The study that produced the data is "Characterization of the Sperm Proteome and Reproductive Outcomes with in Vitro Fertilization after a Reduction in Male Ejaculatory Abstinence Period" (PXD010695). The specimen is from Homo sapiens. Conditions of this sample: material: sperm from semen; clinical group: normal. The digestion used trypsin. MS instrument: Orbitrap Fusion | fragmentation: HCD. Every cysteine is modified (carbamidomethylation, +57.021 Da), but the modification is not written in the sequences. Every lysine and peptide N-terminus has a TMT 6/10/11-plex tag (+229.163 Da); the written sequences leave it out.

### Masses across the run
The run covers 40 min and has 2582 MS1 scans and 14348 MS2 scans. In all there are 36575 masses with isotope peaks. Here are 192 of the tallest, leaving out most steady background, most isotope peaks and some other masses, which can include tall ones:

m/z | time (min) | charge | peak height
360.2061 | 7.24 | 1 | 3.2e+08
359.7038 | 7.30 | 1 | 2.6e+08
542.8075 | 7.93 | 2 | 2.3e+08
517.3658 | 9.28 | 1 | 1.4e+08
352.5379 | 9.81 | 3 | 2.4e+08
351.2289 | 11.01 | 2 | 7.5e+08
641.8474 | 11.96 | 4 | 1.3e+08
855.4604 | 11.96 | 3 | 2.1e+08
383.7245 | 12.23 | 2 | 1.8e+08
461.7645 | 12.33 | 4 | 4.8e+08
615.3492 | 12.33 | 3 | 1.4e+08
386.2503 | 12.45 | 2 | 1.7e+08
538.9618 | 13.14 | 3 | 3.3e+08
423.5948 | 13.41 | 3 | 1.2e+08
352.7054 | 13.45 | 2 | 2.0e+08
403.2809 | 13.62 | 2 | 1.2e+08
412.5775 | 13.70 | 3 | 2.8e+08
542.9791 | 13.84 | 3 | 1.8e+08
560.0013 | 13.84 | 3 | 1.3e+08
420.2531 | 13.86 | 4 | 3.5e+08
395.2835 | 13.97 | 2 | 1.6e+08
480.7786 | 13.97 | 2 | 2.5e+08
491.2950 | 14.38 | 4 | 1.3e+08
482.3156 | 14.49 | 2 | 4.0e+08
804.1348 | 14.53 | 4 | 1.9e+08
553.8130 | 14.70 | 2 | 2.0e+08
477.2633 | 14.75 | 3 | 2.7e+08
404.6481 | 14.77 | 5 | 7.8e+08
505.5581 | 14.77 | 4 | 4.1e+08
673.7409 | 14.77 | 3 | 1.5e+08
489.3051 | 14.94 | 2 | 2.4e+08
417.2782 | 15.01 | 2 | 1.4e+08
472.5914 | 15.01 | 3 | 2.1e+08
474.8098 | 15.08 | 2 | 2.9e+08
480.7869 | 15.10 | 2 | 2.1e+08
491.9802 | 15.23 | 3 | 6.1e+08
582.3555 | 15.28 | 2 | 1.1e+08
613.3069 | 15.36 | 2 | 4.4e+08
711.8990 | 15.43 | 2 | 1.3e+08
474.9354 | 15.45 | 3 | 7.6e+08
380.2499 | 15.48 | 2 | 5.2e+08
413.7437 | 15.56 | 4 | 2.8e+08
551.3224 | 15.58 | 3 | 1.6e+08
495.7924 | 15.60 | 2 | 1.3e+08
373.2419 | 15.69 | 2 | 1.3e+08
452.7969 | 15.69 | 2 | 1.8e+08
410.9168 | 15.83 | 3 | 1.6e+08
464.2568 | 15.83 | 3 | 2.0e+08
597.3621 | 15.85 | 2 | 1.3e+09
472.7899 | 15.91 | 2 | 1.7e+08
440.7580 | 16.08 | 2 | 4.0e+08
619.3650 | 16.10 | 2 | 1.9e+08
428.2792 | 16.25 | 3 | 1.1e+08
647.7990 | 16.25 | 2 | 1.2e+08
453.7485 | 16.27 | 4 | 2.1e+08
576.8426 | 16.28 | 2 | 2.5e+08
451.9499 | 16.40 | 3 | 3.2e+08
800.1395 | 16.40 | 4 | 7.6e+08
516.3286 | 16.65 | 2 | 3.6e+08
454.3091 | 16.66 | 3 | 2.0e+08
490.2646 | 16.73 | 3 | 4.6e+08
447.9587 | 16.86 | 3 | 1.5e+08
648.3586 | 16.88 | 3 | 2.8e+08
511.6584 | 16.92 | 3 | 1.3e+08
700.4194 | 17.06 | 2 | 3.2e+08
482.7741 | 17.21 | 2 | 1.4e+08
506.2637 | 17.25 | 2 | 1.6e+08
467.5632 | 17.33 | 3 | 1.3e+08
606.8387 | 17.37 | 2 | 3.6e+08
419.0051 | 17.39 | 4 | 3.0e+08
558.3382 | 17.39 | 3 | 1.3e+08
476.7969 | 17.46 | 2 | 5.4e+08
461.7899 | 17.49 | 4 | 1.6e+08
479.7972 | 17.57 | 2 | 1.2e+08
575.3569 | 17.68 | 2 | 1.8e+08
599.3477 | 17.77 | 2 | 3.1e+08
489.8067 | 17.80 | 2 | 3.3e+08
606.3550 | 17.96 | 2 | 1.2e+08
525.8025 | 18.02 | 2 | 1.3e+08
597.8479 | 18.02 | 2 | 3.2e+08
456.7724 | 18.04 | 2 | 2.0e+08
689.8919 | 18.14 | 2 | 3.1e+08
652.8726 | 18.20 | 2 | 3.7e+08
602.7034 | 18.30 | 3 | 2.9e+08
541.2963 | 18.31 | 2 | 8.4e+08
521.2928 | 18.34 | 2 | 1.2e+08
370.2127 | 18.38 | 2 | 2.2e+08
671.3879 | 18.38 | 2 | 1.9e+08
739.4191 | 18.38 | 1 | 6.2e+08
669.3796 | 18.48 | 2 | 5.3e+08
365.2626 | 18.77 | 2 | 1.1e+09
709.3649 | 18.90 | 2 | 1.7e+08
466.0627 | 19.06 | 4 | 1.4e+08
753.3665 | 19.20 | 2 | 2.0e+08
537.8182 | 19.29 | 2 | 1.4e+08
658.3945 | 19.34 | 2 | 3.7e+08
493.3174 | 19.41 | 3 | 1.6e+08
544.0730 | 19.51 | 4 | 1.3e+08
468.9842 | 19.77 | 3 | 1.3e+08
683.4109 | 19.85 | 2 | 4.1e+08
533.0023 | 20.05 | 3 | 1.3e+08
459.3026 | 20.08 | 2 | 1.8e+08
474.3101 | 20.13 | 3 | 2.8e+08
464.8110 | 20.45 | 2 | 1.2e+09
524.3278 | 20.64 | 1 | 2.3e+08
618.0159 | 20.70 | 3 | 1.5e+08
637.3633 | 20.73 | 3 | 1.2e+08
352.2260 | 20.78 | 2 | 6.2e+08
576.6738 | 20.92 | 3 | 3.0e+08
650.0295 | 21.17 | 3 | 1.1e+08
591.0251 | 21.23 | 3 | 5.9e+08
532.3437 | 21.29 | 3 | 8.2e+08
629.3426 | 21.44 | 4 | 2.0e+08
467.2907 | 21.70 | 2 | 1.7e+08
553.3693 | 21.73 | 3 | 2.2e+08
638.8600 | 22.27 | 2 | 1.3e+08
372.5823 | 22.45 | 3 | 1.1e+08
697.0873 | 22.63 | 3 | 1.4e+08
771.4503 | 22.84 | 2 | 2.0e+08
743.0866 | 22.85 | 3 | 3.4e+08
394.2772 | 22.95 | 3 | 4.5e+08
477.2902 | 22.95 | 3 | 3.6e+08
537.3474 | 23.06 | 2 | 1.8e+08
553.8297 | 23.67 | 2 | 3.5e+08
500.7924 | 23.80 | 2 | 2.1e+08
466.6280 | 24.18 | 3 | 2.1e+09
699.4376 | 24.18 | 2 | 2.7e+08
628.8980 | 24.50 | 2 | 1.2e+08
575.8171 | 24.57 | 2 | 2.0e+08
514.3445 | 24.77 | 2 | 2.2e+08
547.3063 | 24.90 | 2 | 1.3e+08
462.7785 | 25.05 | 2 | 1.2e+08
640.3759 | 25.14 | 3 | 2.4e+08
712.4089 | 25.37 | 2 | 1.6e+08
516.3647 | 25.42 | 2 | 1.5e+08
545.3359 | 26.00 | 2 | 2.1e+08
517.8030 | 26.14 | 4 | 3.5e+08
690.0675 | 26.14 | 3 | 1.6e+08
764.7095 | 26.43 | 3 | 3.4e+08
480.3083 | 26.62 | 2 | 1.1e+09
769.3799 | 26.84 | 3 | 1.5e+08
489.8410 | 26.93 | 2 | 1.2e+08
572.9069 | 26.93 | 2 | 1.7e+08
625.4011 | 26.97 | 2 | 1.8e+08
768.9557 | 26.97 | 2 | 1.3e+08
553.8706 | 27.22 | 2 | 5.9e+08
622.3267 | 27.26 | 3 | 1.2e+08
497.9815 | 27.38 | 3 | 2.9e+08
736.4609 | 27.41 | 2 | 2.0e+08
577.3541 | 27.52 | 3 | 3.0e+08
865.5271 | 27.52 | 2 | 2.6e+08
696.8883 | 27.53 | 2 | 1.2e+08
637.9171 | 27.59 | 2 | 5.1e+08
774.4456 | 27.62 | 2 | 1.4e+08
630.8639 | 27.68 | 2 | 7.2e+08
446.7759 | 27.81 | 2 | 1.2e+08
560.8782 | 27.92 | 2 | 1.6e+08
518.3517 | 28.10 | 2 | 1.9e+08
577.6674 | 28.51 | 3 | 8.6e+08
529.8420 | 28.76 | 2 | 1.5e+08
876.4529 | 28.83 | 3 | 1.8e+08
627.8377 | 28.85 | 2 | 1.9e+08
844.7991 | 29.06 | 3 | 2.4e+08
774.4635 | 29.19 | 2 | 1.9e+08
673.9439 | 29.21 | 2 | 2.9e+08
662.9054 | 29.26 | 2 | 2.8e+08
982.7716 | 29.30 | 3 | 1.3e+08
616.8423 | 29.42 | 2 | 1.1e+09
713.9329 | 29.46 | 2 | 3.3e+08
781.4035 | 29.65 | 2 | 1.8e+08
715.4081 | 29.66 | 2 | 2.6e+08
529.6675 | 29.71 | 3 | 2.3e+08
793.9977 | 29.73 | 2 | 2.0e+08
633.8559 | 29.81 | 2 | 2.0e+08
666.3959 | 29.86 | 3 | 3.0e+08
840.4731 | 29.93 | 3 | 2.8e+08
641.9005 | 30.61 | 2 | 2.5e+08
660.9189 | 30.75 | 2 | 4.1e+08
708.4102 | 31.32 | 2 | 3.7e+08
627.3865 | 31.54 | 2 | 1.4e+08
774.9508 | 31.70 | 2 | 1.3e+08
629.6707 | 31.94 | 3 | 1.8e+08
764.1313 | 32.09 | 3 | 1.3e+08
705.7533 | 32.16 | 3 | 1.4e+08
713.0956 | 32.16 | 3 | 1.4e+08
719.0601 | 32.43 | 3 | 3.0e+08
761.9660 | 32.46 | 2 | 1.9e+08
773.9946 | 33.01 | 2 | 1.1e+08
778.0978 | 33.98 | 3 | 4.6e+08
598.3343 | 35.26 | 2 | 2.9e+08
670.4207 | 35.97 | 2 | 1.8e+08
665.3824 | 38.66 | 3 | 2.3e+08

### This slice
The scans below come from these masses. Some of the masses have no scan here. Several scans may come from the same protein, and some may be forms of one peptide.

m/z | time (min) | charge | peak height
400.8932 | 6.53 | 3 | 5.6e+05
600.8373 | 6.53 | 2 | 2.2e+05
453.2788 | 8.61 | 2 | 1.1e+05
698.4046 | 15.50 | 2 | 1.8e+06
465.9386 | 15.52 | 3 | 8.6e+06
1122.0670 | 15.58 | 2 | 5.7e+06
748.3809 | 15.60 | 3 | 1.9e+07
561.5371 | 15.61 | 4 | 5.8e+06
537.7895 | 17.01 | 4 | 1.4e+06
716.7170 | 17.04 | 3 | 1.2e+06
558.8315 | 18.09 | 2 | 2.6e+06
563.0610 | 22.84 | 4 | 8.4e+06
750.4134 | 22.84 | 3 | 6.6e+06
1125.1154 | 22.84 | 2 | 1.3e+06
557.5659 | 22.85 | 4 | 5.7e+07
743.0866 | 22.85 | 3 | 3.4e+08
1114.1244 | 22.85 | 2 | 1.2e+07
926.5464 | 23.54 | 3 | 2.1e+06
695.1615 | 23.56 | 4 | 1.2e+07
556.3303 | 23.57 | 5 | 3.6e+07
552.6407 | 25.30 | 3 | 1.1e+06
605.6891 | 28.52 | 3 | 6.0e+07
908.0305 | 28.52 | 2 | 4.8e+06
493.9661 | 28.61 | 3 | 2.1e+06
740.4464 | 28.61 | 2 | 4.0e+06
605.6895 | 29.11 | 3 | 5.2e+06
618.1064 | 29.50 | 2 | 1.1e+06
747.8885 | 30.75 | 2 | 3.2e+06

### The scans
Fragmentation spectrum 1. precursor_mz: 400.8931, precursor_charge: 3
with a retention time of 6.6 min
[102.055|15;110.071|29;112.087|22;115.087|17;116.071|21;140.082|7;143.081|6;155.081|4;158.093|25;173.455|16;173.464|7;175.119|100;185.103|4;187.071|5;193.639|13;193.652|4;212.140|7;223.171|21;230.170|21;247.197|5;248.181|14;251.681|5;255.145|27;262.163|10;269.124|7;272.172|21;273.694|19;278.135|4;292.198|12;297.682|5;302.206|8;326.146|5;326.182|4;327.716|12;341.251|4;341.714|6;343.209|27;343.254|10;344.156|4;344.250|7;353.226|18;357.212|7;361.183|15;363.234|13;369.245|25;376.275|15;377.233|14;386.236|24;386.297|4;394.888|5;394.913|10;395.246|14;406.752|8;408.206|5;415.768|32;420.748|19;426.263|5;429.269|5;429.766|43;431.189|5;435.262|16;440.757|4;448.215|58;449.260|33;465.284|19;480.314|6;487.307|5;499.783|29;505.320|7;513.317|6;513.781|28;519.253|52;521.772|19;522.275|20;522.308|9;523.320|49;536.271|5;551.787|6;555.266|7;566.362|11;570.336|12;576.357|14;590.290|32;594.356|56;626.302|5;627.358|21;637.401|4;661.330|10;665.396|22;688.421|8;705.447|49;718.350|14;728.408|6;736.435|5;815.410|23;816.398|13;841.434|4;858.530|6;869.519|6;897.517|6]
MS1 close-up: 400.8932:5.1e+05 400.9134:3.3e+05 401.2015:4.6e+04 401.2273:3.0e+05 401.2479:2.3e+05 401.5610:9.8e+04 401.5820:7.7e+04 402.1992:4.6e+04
Annotated peaks: 175.12 (y1 +R); 361.18 (y3 +GE); 448.22 (y4 +S); 519.25 (y5 +A); 590.29 (y6 +A); 661.33 (y7 +A); 718.35 (y8 +G); 815.41 (y9 +P); 408.21 (y9++); 193.64 (b1++ +R); 341.71 (b5++); 377.23 (b6++ +A); 420.75 (b7++ +S); 897.52 (b8 +G); 449.26 (b8++); 513.78 (b9++ +E); 158.09 (y1-NH3); 344.16 (y3-NH3); 431.19 (y4-NH3); 523.32 (b3-NH3); 262.16 (b3-NH3++); 594.36 (b4-NH3); 297.68 (b4-NH3++); 665.40 (b5-NH3); 736.44 (b6-NH3); 869.52 (a8); 394.89 (precursor-H2O+++); 102.06 (Imm-E); 112.09 (Imm-R-NH3); 230.17 (whole tag)
ID: RPGAAASGER
Assignment confidence: 99%
Protein: Breakpoint cluster region protein (BCR, P11274)

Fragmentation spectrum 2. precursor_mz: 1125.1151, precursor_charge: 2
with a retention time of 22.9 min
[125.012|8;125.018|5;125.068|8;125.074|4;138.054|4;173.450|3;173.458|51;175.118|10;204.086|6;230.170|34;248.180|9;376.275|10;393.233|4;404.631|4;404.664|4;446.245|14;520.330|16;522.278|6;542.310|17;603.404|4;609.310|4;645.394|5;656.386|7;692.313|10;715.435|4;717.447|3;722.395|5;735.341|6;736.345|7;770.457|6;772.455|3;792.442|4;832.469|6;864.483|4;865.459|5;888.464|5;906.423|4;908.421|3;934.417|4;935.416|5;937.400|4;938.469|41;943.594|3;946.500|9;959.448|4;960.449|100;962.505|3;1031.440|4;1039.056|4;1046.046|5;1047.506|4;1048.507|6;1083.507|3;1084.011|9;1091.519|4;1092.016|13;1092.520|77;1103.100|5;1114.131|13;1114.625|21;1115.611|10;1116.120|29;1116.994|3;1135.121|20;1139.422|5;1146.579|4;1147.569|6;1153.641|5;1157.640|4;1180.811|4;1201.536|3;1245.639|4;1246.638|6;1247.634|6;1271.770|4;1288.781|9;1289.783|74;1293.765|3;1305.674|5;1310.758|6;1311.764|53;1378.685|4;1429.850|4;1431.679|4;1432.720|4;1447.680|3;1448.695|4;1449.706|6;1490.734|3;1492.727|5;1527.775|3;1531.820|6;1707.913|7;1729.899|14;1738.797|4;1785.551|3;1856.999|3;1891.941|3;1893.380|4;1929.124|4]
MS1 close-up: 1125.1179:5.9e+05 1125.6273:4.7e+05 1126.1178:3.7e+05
Annotated peaks: 376.28 (y1 +K); 520.33 (y3 +SG); 1311.76 (y8); 656.39 (y8++); 864.48 (y12++); 1857.00 (y13 +E); 393.23 (b1 +Y); 522.28 (b2 +E); 609.31 (b3 +S); 722.40 (b4 +L); 938.47 (b6 +TD); 1729.90 (b11); 865.46 (b11++); 1293.77 (y8-H2O); 1116.12 (precursor-H2O++); 792.44 (internal-PSKLD(na)); 230.17 (whole tag)
ID: YESLTDPSKLDSGK plus a sodium ion in place of a proton (+21.982 Da), site not determined
Assignment confidence: 90%
Protein: Heat shock protein HSP 90-alpha (HSP90AA1, P07900) (or a close relative)

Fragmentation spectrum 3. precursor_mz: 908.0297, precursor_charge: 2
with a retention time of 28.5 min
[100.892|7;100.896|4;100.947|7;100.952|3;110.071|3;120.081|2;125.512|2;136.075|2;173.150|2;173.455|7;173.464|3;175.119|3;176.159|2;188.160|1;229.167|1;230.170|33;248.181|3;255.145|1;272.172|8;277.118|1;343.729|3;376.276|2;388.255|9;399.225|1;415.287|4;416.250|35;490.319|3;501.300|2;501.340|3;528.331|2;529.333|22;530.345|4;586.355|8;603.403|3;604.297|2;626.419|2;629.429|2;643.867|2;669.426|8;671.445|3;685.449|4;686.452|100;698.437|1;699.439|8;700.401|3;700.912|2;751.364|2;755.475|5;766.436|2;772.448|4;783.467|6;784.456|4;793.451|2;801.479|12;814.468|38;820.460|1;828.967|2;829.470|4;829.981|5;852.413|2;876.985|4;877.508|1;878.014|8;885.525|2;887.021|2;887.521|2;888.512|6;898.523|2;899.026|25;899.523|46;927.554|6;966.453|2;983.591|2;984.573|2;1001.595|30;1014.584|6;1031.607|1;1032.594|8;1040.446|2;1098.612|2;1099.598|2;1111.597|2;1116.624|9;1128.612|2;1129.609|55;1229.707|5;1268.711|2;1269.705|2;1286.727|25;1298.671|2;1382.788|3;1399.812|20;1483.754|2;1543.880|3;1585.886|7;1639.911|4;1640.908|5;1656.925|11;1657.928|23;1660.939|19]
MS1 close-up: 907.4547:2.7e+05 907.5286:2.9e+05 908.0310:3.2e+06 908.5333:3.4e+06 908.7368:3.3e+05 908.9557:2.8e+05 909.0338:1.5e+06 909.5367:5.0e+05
Annotated peaks: 175.12 (y1 +R); 272.17 (y2 +P); 629.43 (y3 +K); 686.45 (y4 +G); 801.48 (y5 +N(deam)); 888.51 (y6 +S); 1001.60 (y7 +L); 501.30 (y7++); 1116.62 (y8 +D); 1229.71 (y9 +L); 1286.73 (y10 +G); 643.87 (y10++); 1399.81 (y11 +I); 416.25 (b1 +W); 529.33 (b2 +I); 586.36 (b3 +G); 699.44 (b4 +L); 814.47 (b5 +D); 927.55 (b6 +L); 1014.58 (b7 +S); 1129.61 (b8 +N(deam)); 1543.88 (b10 +GK); 772.45 (b10++); 255.15 (y2-NH3); 669.43 (y4-NH3); 784.46 (y5-NH3); 983.59 (y7-H2O); 984.57 (y7-NH3); 1098.61 (y8-H2O); 1099.60 (y8-NH3); 1268.71 (y10-H2O); 1269.71 (y10-NH3); 1382.79 (y11-NH3); 1111.60 (b8-H2O); 388.26 (a1); 501.34 (a2); 671.45 (a4); 899.03 (precursor-H2O++); 899.52 (precursor-NH3++); 399.23 (internal-IGLD); 415.29 (internal-GK); 230.17 (whole tag)
ID: WIGLDLSN(deam)GKPR
Assignment confidence: 99%
Protein: T-complex protein 1 subunit alpha (TCP1, P17987)

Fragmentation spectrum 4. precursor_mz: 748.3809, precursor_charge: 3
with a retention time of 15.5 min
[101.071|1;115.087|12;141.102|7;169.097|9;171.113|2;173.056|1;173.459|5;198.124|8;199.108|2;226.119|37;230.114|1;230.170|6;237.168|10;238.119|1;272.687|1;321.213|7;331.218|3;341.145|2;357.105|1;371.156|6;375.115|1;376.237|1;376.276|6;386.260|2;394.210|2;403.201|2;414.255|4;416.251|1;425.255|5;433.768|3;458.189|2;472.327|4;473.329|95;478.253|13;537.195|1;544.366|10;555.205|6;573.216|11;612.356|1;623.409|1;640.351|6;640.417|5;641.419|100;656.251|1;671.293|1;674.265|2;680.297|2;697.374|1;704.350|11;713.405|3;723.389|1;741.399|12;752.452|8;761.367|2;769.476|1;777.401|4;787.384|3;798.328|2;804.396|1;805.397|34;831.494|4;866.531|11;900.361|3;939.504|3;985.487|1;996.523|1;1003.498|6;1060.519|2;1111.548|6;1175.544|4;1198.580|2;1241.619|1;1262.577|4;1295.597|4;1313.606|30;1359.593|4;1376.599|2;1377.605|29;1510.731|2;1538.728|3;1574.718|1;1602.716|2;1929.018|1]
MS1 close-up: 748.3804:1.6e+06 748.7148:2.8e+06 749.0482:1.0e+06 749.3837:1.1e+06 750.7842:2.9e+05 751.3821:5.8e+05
Annotated peaks: 376.28 (y1 +K); 473.33 (y2 +P); 237.17 (y2++); 544.37 (y3 +A); 272.69 (y3++); 641.42 (y4 +P); 321.21 (y4++); 769.48 (y5 +Q); 866.53 (y6 +P); 433.77 (y6++); 331.22 (b1 +T); 478.25 (b2 +M(ox)); 704.35 (b4 +PE); 805.40 (b5 +T); 1003.50 (b7 +PT); 1060.52 (b8 +G); 1175.54 (b9 +D); 1262.58 (b10 +S); 1377.61 (b11 +D); 1602.72 (b13 +PQ); 623.41 (y4-H2O); 752.45 (y5-NH3); 425.26 (y6-NH3++); 414.26 (b2-CH4SO); 640.35 (b4-CH4SO); 741.40 (b5-CH4SO); 787.38 (b5-H2O); 939.50 (b7-CH4SO); 985.49 (b7-H2O); 996.52 (b8-CH4SO); 1111.55 (b9-CH4SO); 1198.58 (b10-CH4SO); 1313.61 (b11-CH4SO); 1359.59 (b11-H2O); 1538.73 (b13-CH4SO); 777.40 (a5); 1574.72 (a13); 141.10 (internal-PA-CO); 169.10 (internal-PA); 171.11 (internal-TP-CO); 173.06 (internal-GD); 198.12 (internal-PQ-CO); 199.11 (internal-TP); 226.12 (internal-PQ); 341.15 (internal-DPQ); 371.16 (internal-PTGD); 375.12 (internal-GDSD); 394.21 (internal-PQPA); 458.19 (internal-PTGDS); 573.22 (internal-PTGDSD); 101.07 (Imm-Q); 230.17 (whole tag)
ID: TM(ox)PETPTGDSDPQPAPK
Assignment confidence: 99%
Protein: Sperm protein associated with the nucleus on the X chromosome B1 (SPANXB1, Q9NS25)

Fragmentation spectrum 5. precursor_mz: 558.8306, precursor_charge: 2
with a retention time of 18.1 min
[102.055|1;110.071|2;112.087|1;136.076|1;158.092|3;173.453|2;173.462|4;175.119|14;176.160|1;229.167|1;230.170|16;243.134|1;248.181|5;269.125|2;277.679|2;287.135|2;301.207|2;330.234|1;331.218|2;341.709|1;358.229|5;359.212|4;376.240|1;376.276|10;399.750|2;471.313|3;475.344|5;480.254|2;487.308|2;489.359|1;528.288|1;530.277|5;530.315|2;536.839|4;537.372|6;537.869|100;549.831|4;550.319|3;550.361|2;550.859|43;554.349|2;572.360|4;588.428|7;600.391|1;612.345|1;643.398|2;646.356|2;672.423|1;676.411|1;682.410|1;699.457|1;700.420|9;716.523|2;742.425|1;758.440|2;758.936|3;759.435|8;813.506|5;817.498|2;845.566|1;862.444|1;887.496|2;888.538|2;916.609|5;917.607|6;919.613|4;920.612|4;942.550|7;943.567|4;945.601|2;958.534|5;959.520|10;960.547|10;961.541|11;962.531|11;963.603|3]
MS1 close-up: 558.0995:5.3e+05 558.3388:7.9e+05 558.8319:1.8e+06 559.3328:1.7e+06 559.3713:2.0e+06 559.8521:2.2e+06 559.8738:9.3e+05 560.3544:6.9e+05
Annotated peaks: 175.12 (y1 +R); 646.36 (y5); 759.44 (y6 +L); 358.23 (b1 +Q); 471.31 (b2 +L); 572.36 (b3 +T); 700.42 (b4 +Q); 813.51 (b5 +L); 942.55 (b6 +E); 158.09 (y1-NH3); 287.14 (y2-NH3); 554.35 (b3-H2O); 682.41 (b4-H2O); 330.23 (a1); 672.42 (a4); 549.83 (precursor-H2O++); 550.32 (precursor-NH3++); 102.06 (Imm-E); 112.09 (Imm-R-NH3); 230.17 (whole tag)
ID: QLTQLER
Assignment confidence: 99%
Protein: CBY1-interacting BAR domain-containing protein 1 (CIBAR1, A1XBS5)

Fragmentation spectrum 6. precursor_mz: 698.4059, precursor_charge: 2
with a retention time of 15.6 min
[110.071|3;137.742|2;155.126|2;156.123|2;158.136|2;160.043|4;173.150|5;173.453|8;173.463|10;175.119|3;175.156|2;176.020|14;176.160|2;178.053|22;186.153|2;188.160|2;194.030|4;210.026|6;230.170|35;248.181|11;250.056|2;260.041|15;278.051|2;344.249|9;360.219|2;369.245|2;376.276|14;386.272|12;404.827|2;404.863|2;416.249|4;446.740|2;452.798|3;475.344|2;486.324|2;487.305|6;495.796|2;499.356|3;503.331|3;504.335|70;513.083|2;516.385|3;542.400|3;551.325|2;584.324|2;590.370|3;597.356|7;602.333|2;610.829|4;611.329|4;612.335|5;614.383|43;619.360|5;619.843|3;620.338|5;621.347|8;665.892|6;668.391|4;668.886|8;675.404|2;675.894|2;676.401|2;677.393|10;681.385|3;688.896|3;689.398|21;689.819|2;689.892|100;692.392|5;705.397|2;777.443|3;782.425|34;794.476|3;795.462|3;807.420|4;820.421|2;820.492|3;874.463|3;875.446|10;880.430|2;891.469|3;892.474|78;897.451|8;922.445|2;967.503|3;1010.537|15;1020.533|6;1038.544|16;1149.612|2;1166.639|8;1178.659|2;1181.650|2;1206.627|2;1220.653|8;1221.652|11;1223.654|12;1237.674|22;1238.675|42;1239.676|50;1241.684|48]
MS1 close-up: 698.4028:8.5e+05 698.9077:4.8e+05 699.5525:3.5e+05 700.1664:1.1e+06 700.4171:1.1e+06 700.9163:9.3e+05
Annotated peaks: 376.28 (y1 +K); 504.34 (y2 +Q); 619.36 (y3 +D); 782.43 (y4 +Y); 897.45 (y5 +D); 1010.54 (y6 +L); 386.27 (b1 +R); 499.36 (b2 +L); 614.38 (b3 +D); 777.44 (b4 +Y); 892.47 (b5 +D); 446.74 (b5++); 1020.53 (b6 +Q); 486.32 (y2-H2O); 487.31 (y2-NH3); 602.33 (y3-NH3); 880.43 (y5-NH3); 597.36 (b3-NH3); 874.46 (b5-H2O); 875.45 (b5-NH3); 689.40 (precursor-H2O++); 689.89 (precursor-NH3++); 230.17 (whole tag)
ID: RLDYDQK
Assignment confidence: 99%
Protein: Cilia- and flagella-associated protein 90 (CFAP90, A4QMS7)

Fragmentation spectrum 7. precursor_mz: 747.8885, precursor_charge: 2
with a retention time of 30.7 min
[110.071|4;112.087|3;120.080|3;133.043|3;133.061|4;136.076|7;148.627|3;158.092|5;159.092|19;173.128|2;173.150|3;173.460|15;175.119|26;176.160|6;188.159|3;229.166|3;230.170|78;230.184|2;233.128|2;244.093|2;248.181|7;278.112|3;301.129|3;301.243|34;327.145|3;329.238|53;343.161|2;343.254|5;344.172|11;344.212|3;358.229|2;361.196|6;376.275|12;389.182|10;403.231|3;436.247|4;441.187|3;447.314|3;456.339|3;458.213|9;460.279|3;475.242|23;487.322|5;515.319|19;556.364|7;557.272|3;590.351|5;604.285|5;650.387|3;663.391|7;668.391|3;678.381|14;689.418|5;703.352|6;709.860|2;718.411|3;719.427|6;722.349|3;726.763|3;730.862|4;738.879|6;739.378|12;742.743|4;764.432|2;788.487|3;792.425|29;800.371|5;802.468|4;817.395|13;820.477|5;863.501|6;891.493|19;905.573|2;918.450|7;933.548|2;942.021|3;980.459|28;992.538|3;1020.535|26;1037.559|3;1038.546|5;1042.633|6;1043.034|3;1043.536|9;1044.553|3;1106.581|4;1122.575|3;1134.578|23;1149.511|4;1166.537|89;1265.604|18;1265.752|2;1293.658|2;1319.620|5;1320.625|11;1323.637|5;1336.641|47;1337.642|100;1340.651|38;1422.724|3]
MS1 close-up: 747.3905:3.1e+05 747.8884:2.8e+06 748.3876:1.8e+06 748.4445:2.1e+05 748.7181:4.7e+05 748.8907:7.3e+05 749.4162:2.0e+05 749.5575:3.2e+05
Annotated peaks: 175.12 (y1 +R); 361.20 (y2 +W); 475.24 (y3 +N); 604.29 (y4 +E); 703.35 (y5 +V); 817.40 (y6 +N); 980.46 (y7 +Y); 1166.54 (y8 +W); 329.24 (b1 +V); 515.32 (b2 +W); 678.38 (b3 +Y); 792.43 (b4 +N); 891.49 (b5 +V); 1020.54 (b6 +E); 1134.58 (b7 +N); 158.09 (y1-NH3); 344.17 (y2-NH3); 458.21 (y3-NH3); 800.37 (y6-NH3); 1149.51 (y8-NH3); 301.24 (a1); 487.32 (a2); 650.39 (a3); 764.43 (a4); 863.50 (a5); 992.54 (a6); 1106.58 (a7); 738.88 (precursor-H2O++); 739.38 (precursor-NH3++); 244.09 (internal-EN); 278.11 (internal-YN); 301.13 (internal-NW); 343.16 (internal-NVE); 112.09 (Imm-R-NH3); 136.08 (Imm-Y); 159.09 (Imm-W); 230.17 (whole tag)
ID: VWYNVENWR
Assignment confidence: 99%
Protein: DmX-like protein 1 (DMXL1, Q9Y485)
Probable co-eluting peptide: NFVVVMVTK/2 at m/z 747.96, with 376.28 (y1); 590.35 (b3); 689.42 (b4); 788.49 (b5); 905.57 (y6)

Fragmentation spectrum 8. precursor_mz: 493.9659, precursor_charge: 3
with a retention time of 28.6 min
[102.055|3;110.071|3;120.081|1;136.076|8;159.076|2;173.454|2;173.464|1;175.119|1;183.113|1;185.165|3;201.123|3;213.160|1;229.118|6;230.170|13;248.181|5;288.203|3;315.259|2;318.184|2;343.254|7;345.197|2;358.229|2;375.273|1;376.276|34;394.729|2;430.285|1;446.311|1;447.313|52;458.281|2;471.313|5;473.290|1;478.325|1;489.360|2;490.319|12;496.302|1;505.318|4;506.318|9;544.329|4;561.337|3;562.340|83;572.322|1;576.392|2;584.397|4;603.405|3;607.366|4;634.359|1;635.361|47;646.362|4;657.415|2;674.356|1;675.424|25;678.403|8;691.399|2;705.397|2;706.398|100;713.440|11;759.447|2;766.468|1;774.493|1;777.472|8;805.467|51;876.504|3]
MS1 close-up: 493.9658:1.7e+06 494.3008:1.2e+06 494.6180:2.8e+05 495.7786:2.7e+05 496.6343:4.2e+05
Annotated peaks: 376.28 (y1 +K); 447.31 (y2 +A); 562.34 (y3 +D); 675.42 (y4 +I); 774.49 (y5 +V); 343.25 (b1 +L); 506.32 (b2 +Y); 635.36 (b3 +E); 706.40 (b4 +A); 805.47 (b5 +V); 430.29 (y2-NH3); 544.33 (y3-H2O); 657.42 (y4-H2O); 315.26 (a1); 478.33 (a2); 607.37 (a3); 678.40 (a4); 777.47 (a5); 185.17 (internal-VI-CO); 201.12 (internal-ID-CO); 213.16 (internal-VI); 229.12 (internal-ID); 102.06 (Imm-E); 136.08 (Imm-Y); 230.17 (whole tag)
ID: LYEAVIDAK
Assignment confidence: 99%
Protein: DmX-like protein 1 (DMXL1, Q9Y485)

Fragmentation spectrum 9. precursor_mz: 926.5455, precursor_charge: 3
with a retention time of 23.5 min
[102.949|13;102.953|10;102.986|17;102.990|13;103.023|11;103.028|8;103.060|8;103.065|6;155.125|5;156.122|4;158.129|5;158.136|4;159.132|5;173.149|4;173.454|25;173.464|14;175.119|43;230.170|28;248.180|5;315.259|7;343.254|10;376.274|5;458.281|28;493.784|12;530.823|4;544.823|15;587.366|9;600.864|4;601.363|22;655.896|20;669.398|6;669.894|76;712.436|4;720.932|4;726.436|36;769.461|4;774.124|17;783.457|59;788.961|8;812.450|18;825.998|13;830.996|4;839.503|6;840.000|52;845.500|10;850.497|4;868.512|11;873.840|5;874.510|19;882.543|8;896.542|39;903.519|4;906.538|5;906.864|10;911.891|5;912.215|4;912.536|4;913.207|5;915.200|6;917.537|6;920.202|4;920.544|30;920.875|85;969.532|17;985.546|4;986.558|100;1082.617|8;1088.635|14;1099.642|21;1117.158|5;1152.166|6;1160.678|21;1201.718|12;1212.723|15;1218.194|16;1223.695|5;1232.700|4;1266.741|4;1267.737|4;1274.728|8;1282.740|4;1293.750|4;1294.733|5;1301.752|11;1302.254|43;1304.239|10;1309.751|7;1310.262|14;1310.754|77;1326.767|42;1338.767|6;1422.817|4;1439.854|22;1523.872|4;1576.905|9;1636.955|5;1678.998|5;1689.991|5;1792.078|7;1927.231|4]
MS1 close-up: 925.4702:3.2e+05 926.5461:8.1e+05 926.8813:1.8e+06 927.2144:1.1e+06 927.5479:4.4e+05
Annotated peaks: 175.12 (y1 +R); 986.56 (y6); 493.78 (y6++); 1099.64 (y7 +I); 1212.72 (y8 +L); 1326.77 (y9 +N); 1439.85 (y10 +I); 1576.91 (y11 +H); 788.96 (y11++); 1689.99 (y12 +L); 845.50 (y12++); 1117.16 (y15++ +GKE); 1160.68 (y16++ +S); 774.12 (y16+++); 1218.19 (y17++ +D); 343.25 (b1 +L); 458.28 (b2 +D); 1088.64 (b6); 544.82 (b6++); 1201.72 (b7 +L); 601.36 (b7++); 1338.77 (b8 +H); 669.89 (b8++); 726.44 (b9++ +I); 783.46 (b10++ +N); 1679.00 (b11 +L); 840.00 (b11++); 1792.08 (b12 +I); 896.54 (b12++); 1302.25 (b17++); 969.53 (y6-NH3); 1082.62 (y7-NH3); 1309.75 (y9-NH3); 1422.82 (y10-NH3); 1152.17 (y16-NH3++); 831.00 (b11-H2O++); 1293.75 (b17-NH3++); 315.26 (a1); 920.54 (precursor-H2O+++); 920.88 (precursor-NH3+++); 812.45 (internal-PNKQD); 230.17 (whole tag)
ID: LDSGKELHINLIPNKQDR
Assignment confidence: 99%
Protein: Heat shock protein HSP 90-alpha (HSP90AA1, P07900)

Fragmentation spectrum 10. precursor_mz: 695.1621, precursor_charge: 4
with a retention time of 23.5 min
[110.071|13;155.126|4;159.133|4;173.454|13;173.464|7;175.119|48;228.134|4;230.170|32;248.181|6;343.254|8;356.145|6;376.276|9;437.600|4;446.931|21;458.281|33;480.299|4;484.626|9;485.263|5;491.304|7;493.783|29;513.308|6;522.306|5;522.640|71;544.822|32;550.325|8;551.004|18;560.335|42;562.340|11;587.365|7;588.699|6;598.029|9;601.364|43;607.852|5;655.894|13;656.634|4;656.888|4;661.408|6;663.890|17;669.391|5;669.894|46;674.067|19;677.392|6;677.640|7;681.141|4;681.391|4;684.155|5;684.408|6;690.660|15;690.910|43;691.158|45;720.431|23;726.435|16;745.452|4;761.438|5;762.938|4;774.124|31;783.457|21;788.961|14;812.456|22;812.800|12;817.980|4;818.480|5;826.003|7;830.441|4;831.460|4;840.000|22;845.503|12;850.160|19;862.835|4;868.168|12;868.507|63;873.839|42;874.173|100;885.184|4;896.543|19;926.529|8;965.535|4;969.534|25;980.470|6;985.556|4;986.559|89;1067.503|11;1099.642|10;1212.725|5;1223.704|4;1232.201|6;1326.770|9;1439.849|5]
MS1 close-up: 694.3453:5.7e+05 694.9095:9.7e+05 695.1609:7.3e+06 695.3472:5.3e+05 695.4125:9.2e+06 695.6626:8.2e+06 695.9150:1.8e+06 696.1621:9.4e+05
The same neutral mass as scan 9, in a different charge state and at about the same time. Recurring here: scan 9's y6++, y7, y8, y9, y10, y11++, y12++ and y16+++.
Annotated peaks: 175.12 (y1 +R); 986.56 (y6); 493.78 (y6++); 1099.64 (y7 +I); 550.33 (y7++); 1212.73 (y8 +L); 1326.77 (y9 +N); 663.89 (y9++); 1439.85 (y10 +I); 720.43 (y10++); 788.96 (y11++ +H); 845.50 (y12++ +L); 774.12 (y16+++); 343.25 (b1 +L); 458.28 (b2 +D); 480.30 (b5++ +SGK); 544.82 (b6++ +E); 601.36 (b7++ +L); 669.89 (b8++ +H); 446.93 (b8+++); 726.44 (b9++ +I); 484.63 (b9+++); 783.46 (b10++ +N); 522.64 (b10+++); 840.00 (b11++ +L); 560.34 (b11+++); 896.54 (b12++ +I); 598.03 (b12+++); 868.51 (b17+++); 969.53 (y6-NH3); 690.66 (precursor-H2O++++); 690.91 (precursor-NH3++++); 228.13 (internal-IN); 110.07 (Imm-H); 230.17 (whole tag); 691.16 (precursor-NH3++++ isotope)
ID: LDSGKELHINLIPNKQDR
Assignment confidence: 99%
Protein: Heat shock protein HSP 90-alpha (HSP90AA1, P07900)

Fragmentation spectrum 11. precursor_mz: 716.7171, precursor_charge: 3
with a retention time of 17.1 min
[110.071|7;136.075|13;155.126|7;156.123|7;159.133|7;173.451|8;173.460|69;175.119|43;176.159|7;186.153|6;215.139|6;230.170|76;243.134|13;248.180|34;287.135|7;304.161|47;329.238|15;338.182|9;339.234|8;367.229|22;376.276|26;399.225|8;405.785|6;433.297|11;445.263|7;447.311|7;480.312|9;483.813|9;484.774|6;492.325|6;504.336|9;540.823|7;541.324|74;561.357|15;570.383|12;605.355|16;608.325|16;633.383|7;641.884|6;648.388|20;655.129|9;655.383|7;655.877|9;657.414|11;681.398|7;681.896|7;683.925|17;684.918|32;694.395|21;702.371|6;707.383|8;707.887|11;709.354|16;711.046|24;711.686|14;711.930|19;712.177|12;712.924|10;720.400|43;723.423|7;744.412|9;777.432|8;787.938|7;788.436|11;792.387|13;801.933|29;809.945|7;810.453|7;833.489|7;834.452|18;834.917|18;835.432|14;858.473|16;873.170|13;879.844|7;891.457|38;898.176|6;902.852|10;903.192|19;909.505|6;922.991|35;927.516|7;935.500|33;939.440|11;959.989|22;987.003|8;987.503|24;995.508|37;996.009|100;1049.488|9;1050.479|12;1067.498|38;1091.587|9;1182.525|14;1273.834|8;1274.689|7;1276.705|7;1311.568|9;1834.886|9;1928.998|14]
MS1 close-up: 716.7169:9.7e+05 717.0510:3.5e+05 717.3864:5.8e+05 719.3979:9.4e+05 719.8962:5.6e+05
Annotated peaks: 175.12 (y1 +R); 304.16 (y2 +E); 709.35 (y5 +YLE); 939.44 (y7 +TE); 1067.50 (y8 +Q); 1182.53 (y9 +D); 1311.57 (y10 +E); 834.92 (y11++ +K); 891.46 (y12++ +L); 367.23 (b1 +H); 480.31 (b2 +L); 483.81 (b4++ +KE); 541.32 (b5++ +D); 605.36 (b6++ +Q); 655.88 (b7++ +T); 720.40 (b8++ +E); 801.93 (b9++ +Y); 858.47 (b10++ +L); 922.99 (b11++ +E); 287.14 (y2-NH3); 1049.49 (y8-H2O); 1050.48 (y8-NH3); 339.23 (a1); 711.05 (precursor-NH3+++); 110.07 (Imm-H); 136.08 (Imm-Y); 230.17 (whole tag)
ID: HLKEDQTEYLEER
Assignment confidence: 99%
Protein: Heat shock protein HSP 90-alpha (HSP90AA1, P07900) (or a close relative)

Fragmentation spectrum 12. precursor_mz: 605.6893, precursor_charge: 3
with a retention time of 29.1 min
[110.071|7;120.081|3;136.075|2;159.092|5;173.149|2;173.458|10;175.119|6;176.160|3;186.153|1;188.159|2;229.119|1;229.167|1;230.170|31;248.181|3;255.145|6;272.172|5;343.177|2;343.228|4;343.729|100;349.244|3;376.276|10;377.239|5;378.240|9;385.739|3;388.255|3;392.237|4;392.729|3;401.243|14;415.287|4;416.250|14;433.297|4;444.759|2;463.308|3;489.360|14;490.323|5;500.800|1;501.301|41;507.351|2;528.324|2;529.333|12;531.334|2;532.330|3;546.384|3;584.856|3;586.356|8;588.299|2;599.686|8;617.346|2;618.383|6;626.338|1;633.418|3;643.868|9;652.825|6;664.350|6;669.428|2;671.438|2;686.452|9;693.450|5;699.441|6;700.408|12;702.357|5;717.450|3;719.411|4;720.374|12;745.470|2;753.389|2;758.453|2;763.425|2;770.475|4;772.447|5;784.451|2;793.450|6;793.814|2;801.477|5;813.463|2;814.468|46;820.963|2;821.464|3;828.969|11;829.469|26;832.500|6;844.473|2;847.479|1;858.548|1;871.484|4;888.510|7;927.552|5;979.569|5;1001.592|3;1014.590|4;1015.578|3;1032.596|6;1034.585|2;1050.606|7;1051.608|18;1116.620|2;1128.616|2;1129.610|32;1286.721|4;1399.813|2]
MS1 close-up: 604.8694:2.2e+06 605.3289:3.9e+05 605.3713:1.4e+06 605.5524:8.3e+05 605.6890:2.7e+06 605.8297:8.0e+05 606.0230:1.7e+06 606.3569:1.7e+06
The same neutral mass as scan 3, at another charge. Shared peaks include scan 3's y5, y6, y7, y7++, y8, y10, y10++ and y11.
Annotated peaks: 175.12 (y1 +R); 272.17 (y2 +P); 686.45 (y4 +GK); 343.73 (y4++); 801.48 (y5 +N(deam)); 401.24 (y5++); 888.51 (y6 +S); 444.76 (y6++); 1001.59 (y7 +L); 501.30 (y7++); 1116.62 (y8 +D); 1286.72 (y10 +GL); 643.87 (y10++); 1399.81 (y11 +I); 700.41 (y11++); 416.25 (b1 +W); 529.33 (b2 +I); 586.36 (b3 +G); 699.44 (b4 +L); 814.47 (b5 +D); 927.55 (b6 +L); 1014.59 (b7 +S); 1129.61 (b8 +N(deam)); 772.45 (b10++ +GK); 255.15 (y2-NH3); 669.43 (y4-NH3); 784.45 (y5-NH3); 392.73 (y5-NH3++); 871.48 (y6-NH3); 388.26 (a1); 599.69 (precursor-H2O+++); 229.12 (internal-LD); 415.29 (internal-GK); 617.35 (internal-SN(deam)GK); 159.09 (Imm-W); 230.17 (whole tag)
ID: WIGLDLSN(deam)GKPR
Assignment confidence: 99%
Protein: T-complex protein 1 subunit alpha (TCP1, P17987)

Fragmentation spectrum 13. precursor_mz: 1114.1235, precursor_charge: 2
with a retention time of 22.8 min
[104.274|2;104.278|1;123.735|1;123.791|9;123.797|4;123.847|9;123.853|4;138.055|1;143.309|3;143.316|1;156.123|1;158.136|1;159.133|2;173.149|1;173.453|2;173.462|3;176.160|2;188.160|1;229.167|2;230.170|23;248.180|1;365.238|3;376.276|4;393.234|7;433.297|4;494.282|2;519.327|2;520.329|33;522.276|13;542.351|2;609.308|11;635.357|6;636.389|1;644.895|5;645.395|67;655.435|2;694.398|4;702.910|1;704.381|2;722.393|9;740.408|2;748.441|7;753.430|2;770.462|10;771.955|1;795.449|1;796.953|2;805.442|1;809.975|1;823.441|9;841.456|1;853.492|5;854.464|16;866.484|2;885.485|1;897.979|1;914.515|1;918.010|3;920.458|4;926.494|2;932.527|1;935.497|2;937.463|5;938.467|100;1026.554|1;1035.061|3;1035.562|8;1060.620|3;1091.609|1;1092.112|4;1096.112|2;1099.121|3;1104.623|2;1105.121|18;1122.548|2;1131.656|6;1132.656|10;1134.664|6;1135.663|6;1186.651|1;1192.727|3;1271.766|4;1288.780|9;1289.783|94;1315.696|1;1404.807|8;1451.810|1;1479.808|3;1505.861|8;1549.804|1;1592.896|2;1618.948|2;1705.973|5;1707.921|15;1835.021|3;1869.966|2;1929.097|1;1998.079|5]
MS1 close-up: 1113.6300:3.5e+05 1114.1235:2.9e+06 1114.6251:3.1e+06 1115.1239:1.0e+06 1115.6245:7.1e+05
Relative to scan 2, the neutral mass is about 21.98 Da lighter. Recurring here: scan 2's b1, b2, b3, b4, b6, y1 and y3. Shifted by that mass, divided by the ion's charge: that scan's b11 to 1707.92, b11++ to 854.46, y8 to 1289.78, y8++ to 645.40, y12++ to 853.49.
Annotated peaks: 376.28 (y1 +K); 433.30 (y2 +G); 520.33 (y3 +S); 635.36 (y4 +D); 748.44 (y5 +L); 1192.73 (y7 +SK); 1289.78 (y8 +P); 645.40 (y8++); 1404.81 (y9 +D); 702.91 (y9++); 1505.86 (y10 +T); 753.43 (y10++); 1618.95 (y11 +L); 809.98 (y11++); 1705.97 (y12 +S); 853.49 (y12++); 1835.02 (y13 +E); 918.01 (y13++); 393.23 (b1 +Y); 522.28 (b2 +E); 609.31 (b3 +S); 722.39 (b4 +L); 823.44 (b5 +T); 938.47 (b6 +D); 1122.55 (b8 +PS); 1479.81 (b9 +K); 740.41 (b9++); 1592.90 (b10 +L); 796.95 (b10++); 1707.92 (b11 +D); 854.46 (b11++); 897.98 (b12++ +S); 926.49 (b13++ +G); 1271.77 (y8-H2O); 636.39 (y8-H2O++); 694.40 (y9-NH3++); 704.38 (b4-H2O); 920.46 (b6-H2O); 365.24 (a1); 494.28 (a2); 795.45 (a5); 1451.81 (a9); 1105.12 (precursor-H2O++); 542.35 (internal-PSK); 655.44 (internal-PSKL); 770.46 (internal-PSKLD); 230.17 (whole tag)
ID: YESLTDPSKLDSGK
Assignment confidence: 99%
Protein: Heat shock protein HSP 90-alpha (HSP90AA1, P07900) (or a close relative)

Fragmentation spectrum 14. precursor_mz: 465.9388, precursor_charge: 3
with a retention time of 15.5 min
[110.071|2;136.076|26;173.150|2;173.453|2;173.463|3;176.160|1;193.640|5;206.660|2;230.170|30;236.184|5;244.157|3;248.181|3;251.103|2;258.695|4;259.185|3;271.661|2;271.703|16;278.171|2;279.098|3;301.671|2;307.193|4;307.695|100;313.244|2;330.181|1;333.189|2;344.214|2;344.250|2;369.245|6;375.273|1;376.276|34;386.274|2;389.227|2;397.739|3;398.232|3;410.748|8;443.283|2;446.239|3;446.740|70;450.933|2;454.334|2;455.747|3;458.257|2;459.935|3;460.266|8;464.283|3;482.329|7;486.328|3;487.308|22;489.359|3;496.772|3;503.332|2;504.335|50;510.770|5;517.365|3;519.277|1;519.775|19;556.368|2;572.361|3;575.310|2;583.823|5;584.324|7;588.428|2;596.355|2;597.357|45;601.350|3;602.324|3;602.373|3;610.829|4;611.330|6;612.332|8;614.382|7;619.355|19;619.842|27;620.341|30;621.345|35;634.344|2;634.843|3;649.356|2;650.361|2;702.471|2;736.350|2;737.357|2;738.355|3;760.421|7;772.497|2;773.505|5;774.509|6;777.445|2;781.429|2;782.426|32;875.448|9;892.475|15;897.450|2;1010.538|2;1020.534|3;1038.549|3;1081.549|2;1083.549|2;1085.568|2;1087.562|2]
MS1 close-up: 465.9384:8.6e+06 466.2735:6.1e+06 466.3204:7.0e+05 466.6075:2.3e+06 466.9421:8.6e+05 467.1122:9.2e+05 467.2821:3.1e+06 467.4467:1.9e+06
Same neutral mass as scan 6, at another charge and at about the same time. Shared peaks include scan 6's b5, b5++, b6, y1, y2, y4, y5 and y6.
Annotated peaks: 376.28 (y1 +K); 504.34 (y2 +Q); 782.43 (y4 +YD); 897.45 (y5 +D); 1010.54 (y6 +L); 386.27 (b1 +R); 193.64 (b1++); 614.38 (b3 +LD); 307.70 (b3++); 777.45 (b4 +Y); 389.23 (b4++); 892.48 (b5 +D); 446.74 (b5++); 1020.53 (b6 +Q); 510.77 (b6++); 486.33 (y2-H2O); 487.31 (y2-NH3); 244.16 (y2-NH3++); 601.35 (y3-H2O); 301.67 (y3-NH3++); 496.77 (y6-H2O++); 482.33 (b2-NH3); 597.36 (b3-NH3); 760.42 (b4-NH3); 875.45 (b5-NH3); 459.94 (precursor-H2O+++); 460.27 (precursor-NH3+++); 251.10 (internal-DY-CO); 279.10 (internal-DY); 136.08 (Imm-Y); 230.17 (whole tag)
ID: RLDYDQK
Assignment confidence: 99%
Protein: Cilia- and flagella-associated protein 90 (CFAP90, A4QMS7)

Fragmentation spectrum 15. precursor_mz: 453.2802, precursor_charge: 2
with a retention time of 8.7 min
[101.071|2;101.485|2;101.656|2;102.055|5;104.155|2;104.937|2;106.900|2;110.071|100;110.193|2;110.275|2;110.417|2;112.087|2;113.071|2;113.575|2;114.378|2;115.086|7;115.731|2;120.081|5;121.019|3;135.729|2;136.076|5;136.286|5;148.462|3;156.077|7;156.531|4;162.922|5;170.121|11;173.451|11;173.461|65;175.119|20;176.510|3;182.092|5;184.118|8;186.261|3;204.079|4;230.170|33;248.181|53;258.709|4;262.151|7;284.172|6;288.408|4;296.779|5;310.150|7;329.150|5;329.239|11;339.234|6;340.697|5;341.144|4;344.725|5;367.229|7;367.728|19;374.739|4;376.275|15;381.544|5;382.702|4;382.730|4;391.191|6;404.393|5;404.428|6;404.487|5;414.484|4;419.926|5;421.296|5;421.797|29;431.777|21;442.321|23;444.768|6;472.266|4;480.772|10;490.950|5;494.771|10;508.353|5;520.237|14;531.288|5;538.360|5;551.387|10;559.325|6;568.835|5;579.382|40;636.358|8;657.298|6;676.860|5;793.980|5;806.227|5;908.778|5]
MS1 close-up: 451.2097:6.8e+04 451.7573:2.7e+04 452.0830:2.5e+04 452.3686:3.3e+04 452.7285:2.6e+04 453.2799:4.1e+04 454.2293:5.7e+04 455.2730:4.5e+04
Annotated peaks: none made
ID: no reliable match

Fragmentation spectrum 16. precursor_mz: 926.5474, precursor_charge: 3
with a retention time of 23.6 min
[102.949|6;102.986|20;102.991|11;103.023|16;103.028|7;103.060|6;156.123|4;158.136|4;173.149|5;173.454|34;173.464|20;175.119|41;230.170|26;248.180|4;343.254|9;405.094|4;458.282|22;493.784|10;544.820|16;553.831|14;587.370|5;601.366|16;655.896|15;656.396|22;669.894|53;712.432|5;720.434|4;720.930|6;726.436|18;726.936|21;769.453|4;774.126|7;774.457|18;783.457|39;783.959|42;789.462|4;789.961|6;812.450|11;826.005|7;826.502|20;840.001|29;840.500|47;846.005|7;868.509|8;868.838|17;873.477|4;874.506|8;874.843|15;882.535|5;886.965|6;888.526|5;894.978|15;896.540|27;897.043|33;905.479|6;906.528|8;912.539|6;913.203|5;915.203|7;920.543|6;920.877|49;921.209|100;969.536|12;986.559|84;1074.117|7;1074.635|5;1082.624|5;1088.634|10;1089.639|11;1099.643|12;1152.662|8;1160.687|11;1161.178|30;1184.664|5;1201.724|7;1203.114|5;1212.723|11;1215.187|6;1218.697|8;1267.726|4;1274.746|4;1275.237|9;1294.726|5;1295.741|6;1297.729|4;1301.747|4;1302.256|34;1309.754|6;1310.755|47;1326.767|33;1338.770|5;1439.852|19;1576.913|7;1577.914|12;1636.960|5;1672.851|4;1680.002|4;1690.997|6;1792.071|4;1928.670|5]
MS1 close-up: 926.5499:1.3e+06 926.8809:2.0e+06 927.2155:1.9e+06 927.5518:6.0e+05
The same neutral mass as scan 10, in a different charge state and at about the same time. Recurring here: scan 10's y6, y6++, y7, y8, y9, y10, y10++ and y16+++.
Annotated peaks: 175.12 (y1 +R); 986.56 (y6); 493.78 (y6++); 1099.64 (y7 +I); 1212.72 (y8 +L); 1326.77 (y9 +N); 1439.85 (y10 +I); 720.43 (y10++); 1576.91 (y11 +H); 1160.69 (y16++); 774.13 (y16+++); 343.25 (b1 +L); 458.28 (b2 +D); 1088.63 (b6); 544.82 (b6++); 1201.72 (b7 +L); 601.37 (b7++); 1338.77 (b8 +H); 669.89 (b8++); 726.44 (b9++ +I); 783.46 (b10++ +N); 840.00 (b11++ +L); 1792.07 (b12 +I); 896.54 (b12++); 1302.26 (b17++); 969.54 (y6-NH3); 1082.62 (y7-NH3); 1309.75 (y9-NH3); 774.46 (b10-H2O++); 920.54 (precursor-H2O+++); 920.88 (precursor-NH3+++); 812.45 (internal-PNKQD); 230.17 (whole tag); 720.93 (y10++ isotope); 726.94 (b9++ isotope); 783.96 (b10++ isotope); 840.50 (b11++ isotope); 897.04 (b12++ isotope); 921.21 (precursor-NH3+++ isotope); 1089.64 (b6 isotope); 1577.91 (y11 isotope)
ID: LDSGKELHINLIPNKQDR
Assignment confidence: 99%
Protein: Heat shock protein HSP 90-alpha (HSP90AA1, P07900)

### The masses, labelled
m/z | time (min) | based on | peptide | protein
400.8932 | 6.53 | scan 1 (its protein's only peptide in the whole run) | RPGAAASGER | BCR (rests on one peptide)
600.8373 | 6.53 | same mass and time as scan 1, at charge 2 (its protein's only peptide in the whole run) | RPGAAASGER | BCR (rests on one peptide)
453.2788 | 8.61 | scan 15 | unlabelled | -
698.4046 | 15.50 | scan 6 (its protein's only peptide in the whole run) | RLDYDQK | CFAP90 (rests on one peptide)
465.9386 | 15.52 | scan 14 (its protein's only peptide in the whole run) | RLDYDQK | CFAP90 (rests on one peptide)
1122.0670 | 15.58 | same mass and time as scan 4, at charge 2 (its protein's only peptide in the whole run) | TM(ox)PETPTGDSDPQPAPK | SPANXB1 (rests on one peptide)
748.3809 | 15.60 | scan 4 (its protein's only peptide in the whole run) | TM(ox)PETPTGDSDPQPAPK | SPANXB1 (rests on one peptide)
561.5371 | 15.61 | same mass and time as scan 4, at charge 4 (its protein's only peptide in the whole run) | TM(ox)PETPTGDSDPQPAPK | SPANXB1 (rests on one peptide)
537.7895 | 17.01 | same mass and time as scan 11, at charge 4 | HLKEDQTEYLEER | HSP90AA1 (or a close relative)
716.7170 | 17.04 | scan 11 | HLKEDQTEYLEER | HSP90AA1 (or a close relative)
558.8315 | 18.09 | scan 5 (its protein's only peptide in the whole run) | QLTQLER | CIBAR1 (rests on one peptide)
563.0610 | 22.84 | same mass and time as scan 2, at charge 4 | YESLTDPSKLDSGK, carrying a sodium ion in place of a proton (+21.982 Da) at an undetermined site | HSP90AA1 (or a close relative)
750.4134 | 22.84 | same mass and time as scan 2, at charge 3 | YESLTDPSKLDSGK with a sodium ion in place of a proton (+21.982 Da) (unlocalised) | HSP90AA1 (or a close relative)
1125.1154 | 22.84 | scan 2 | YESLTDPSKLDSGK and a sodium ion in place of a proton (+21.982 Da), position not fixed by the fragments | HSP90AA1 (or a close relative)
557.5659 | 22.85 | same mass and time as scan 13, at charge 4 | YESLTDPSKLDSGK | HSP90AA1 (or a close relative)
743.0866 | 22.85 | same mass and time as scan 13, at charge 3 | YESLTDPSKLDSGK | HSP90AA1 (or a close relative)
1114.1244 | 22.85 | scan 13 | YESLTDPSKLDSGK | HSP90AA1 (or a close relative)
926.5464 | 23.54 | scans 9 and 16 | LDSGKELHINLIPNKQDR | HSP90AA1
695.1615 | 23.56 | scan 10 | LDSGKELHINLIPNKQDR | HSP90AA1
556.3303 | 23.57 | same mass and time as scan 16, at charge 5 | LDSGKELHINLIPNKQDR | HSP90AA1
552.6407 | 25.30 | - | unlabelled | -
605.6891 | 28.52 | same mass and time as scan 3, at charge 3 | WIGLDLSN(deam)GKPR | TCP1
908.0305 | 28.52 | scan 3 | WIGLDLSN(deam)GKPR | TCP1
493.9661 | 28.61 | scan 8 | LYEAVIDAK | DMXL1
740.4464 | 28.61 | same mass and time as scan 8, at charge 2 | LYEAVIDAK | DMXL1
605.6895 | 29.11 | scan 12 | WIGLDLSN(deam)GKPR | TCP1
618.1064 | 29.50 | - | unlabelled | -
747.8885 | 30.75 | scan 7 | VWYNVENWR | DMXL1

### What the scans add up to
- Scans 2, 9, 10, 11, 13 and 16: 3 peptides of Heat shock protein HSP 90-alpha (HSP90AA1, P07900). These scans cover residues 61-87 and 189-201 of its 732 residues. 2 of the peptides could also come from a close relative.
- Scans 7 and 8: 2 peptides of DmX-like protein 1 (DMXL1, Q9Y485). These scans cover residues 195-203 and 772-780 of its 3027 residues.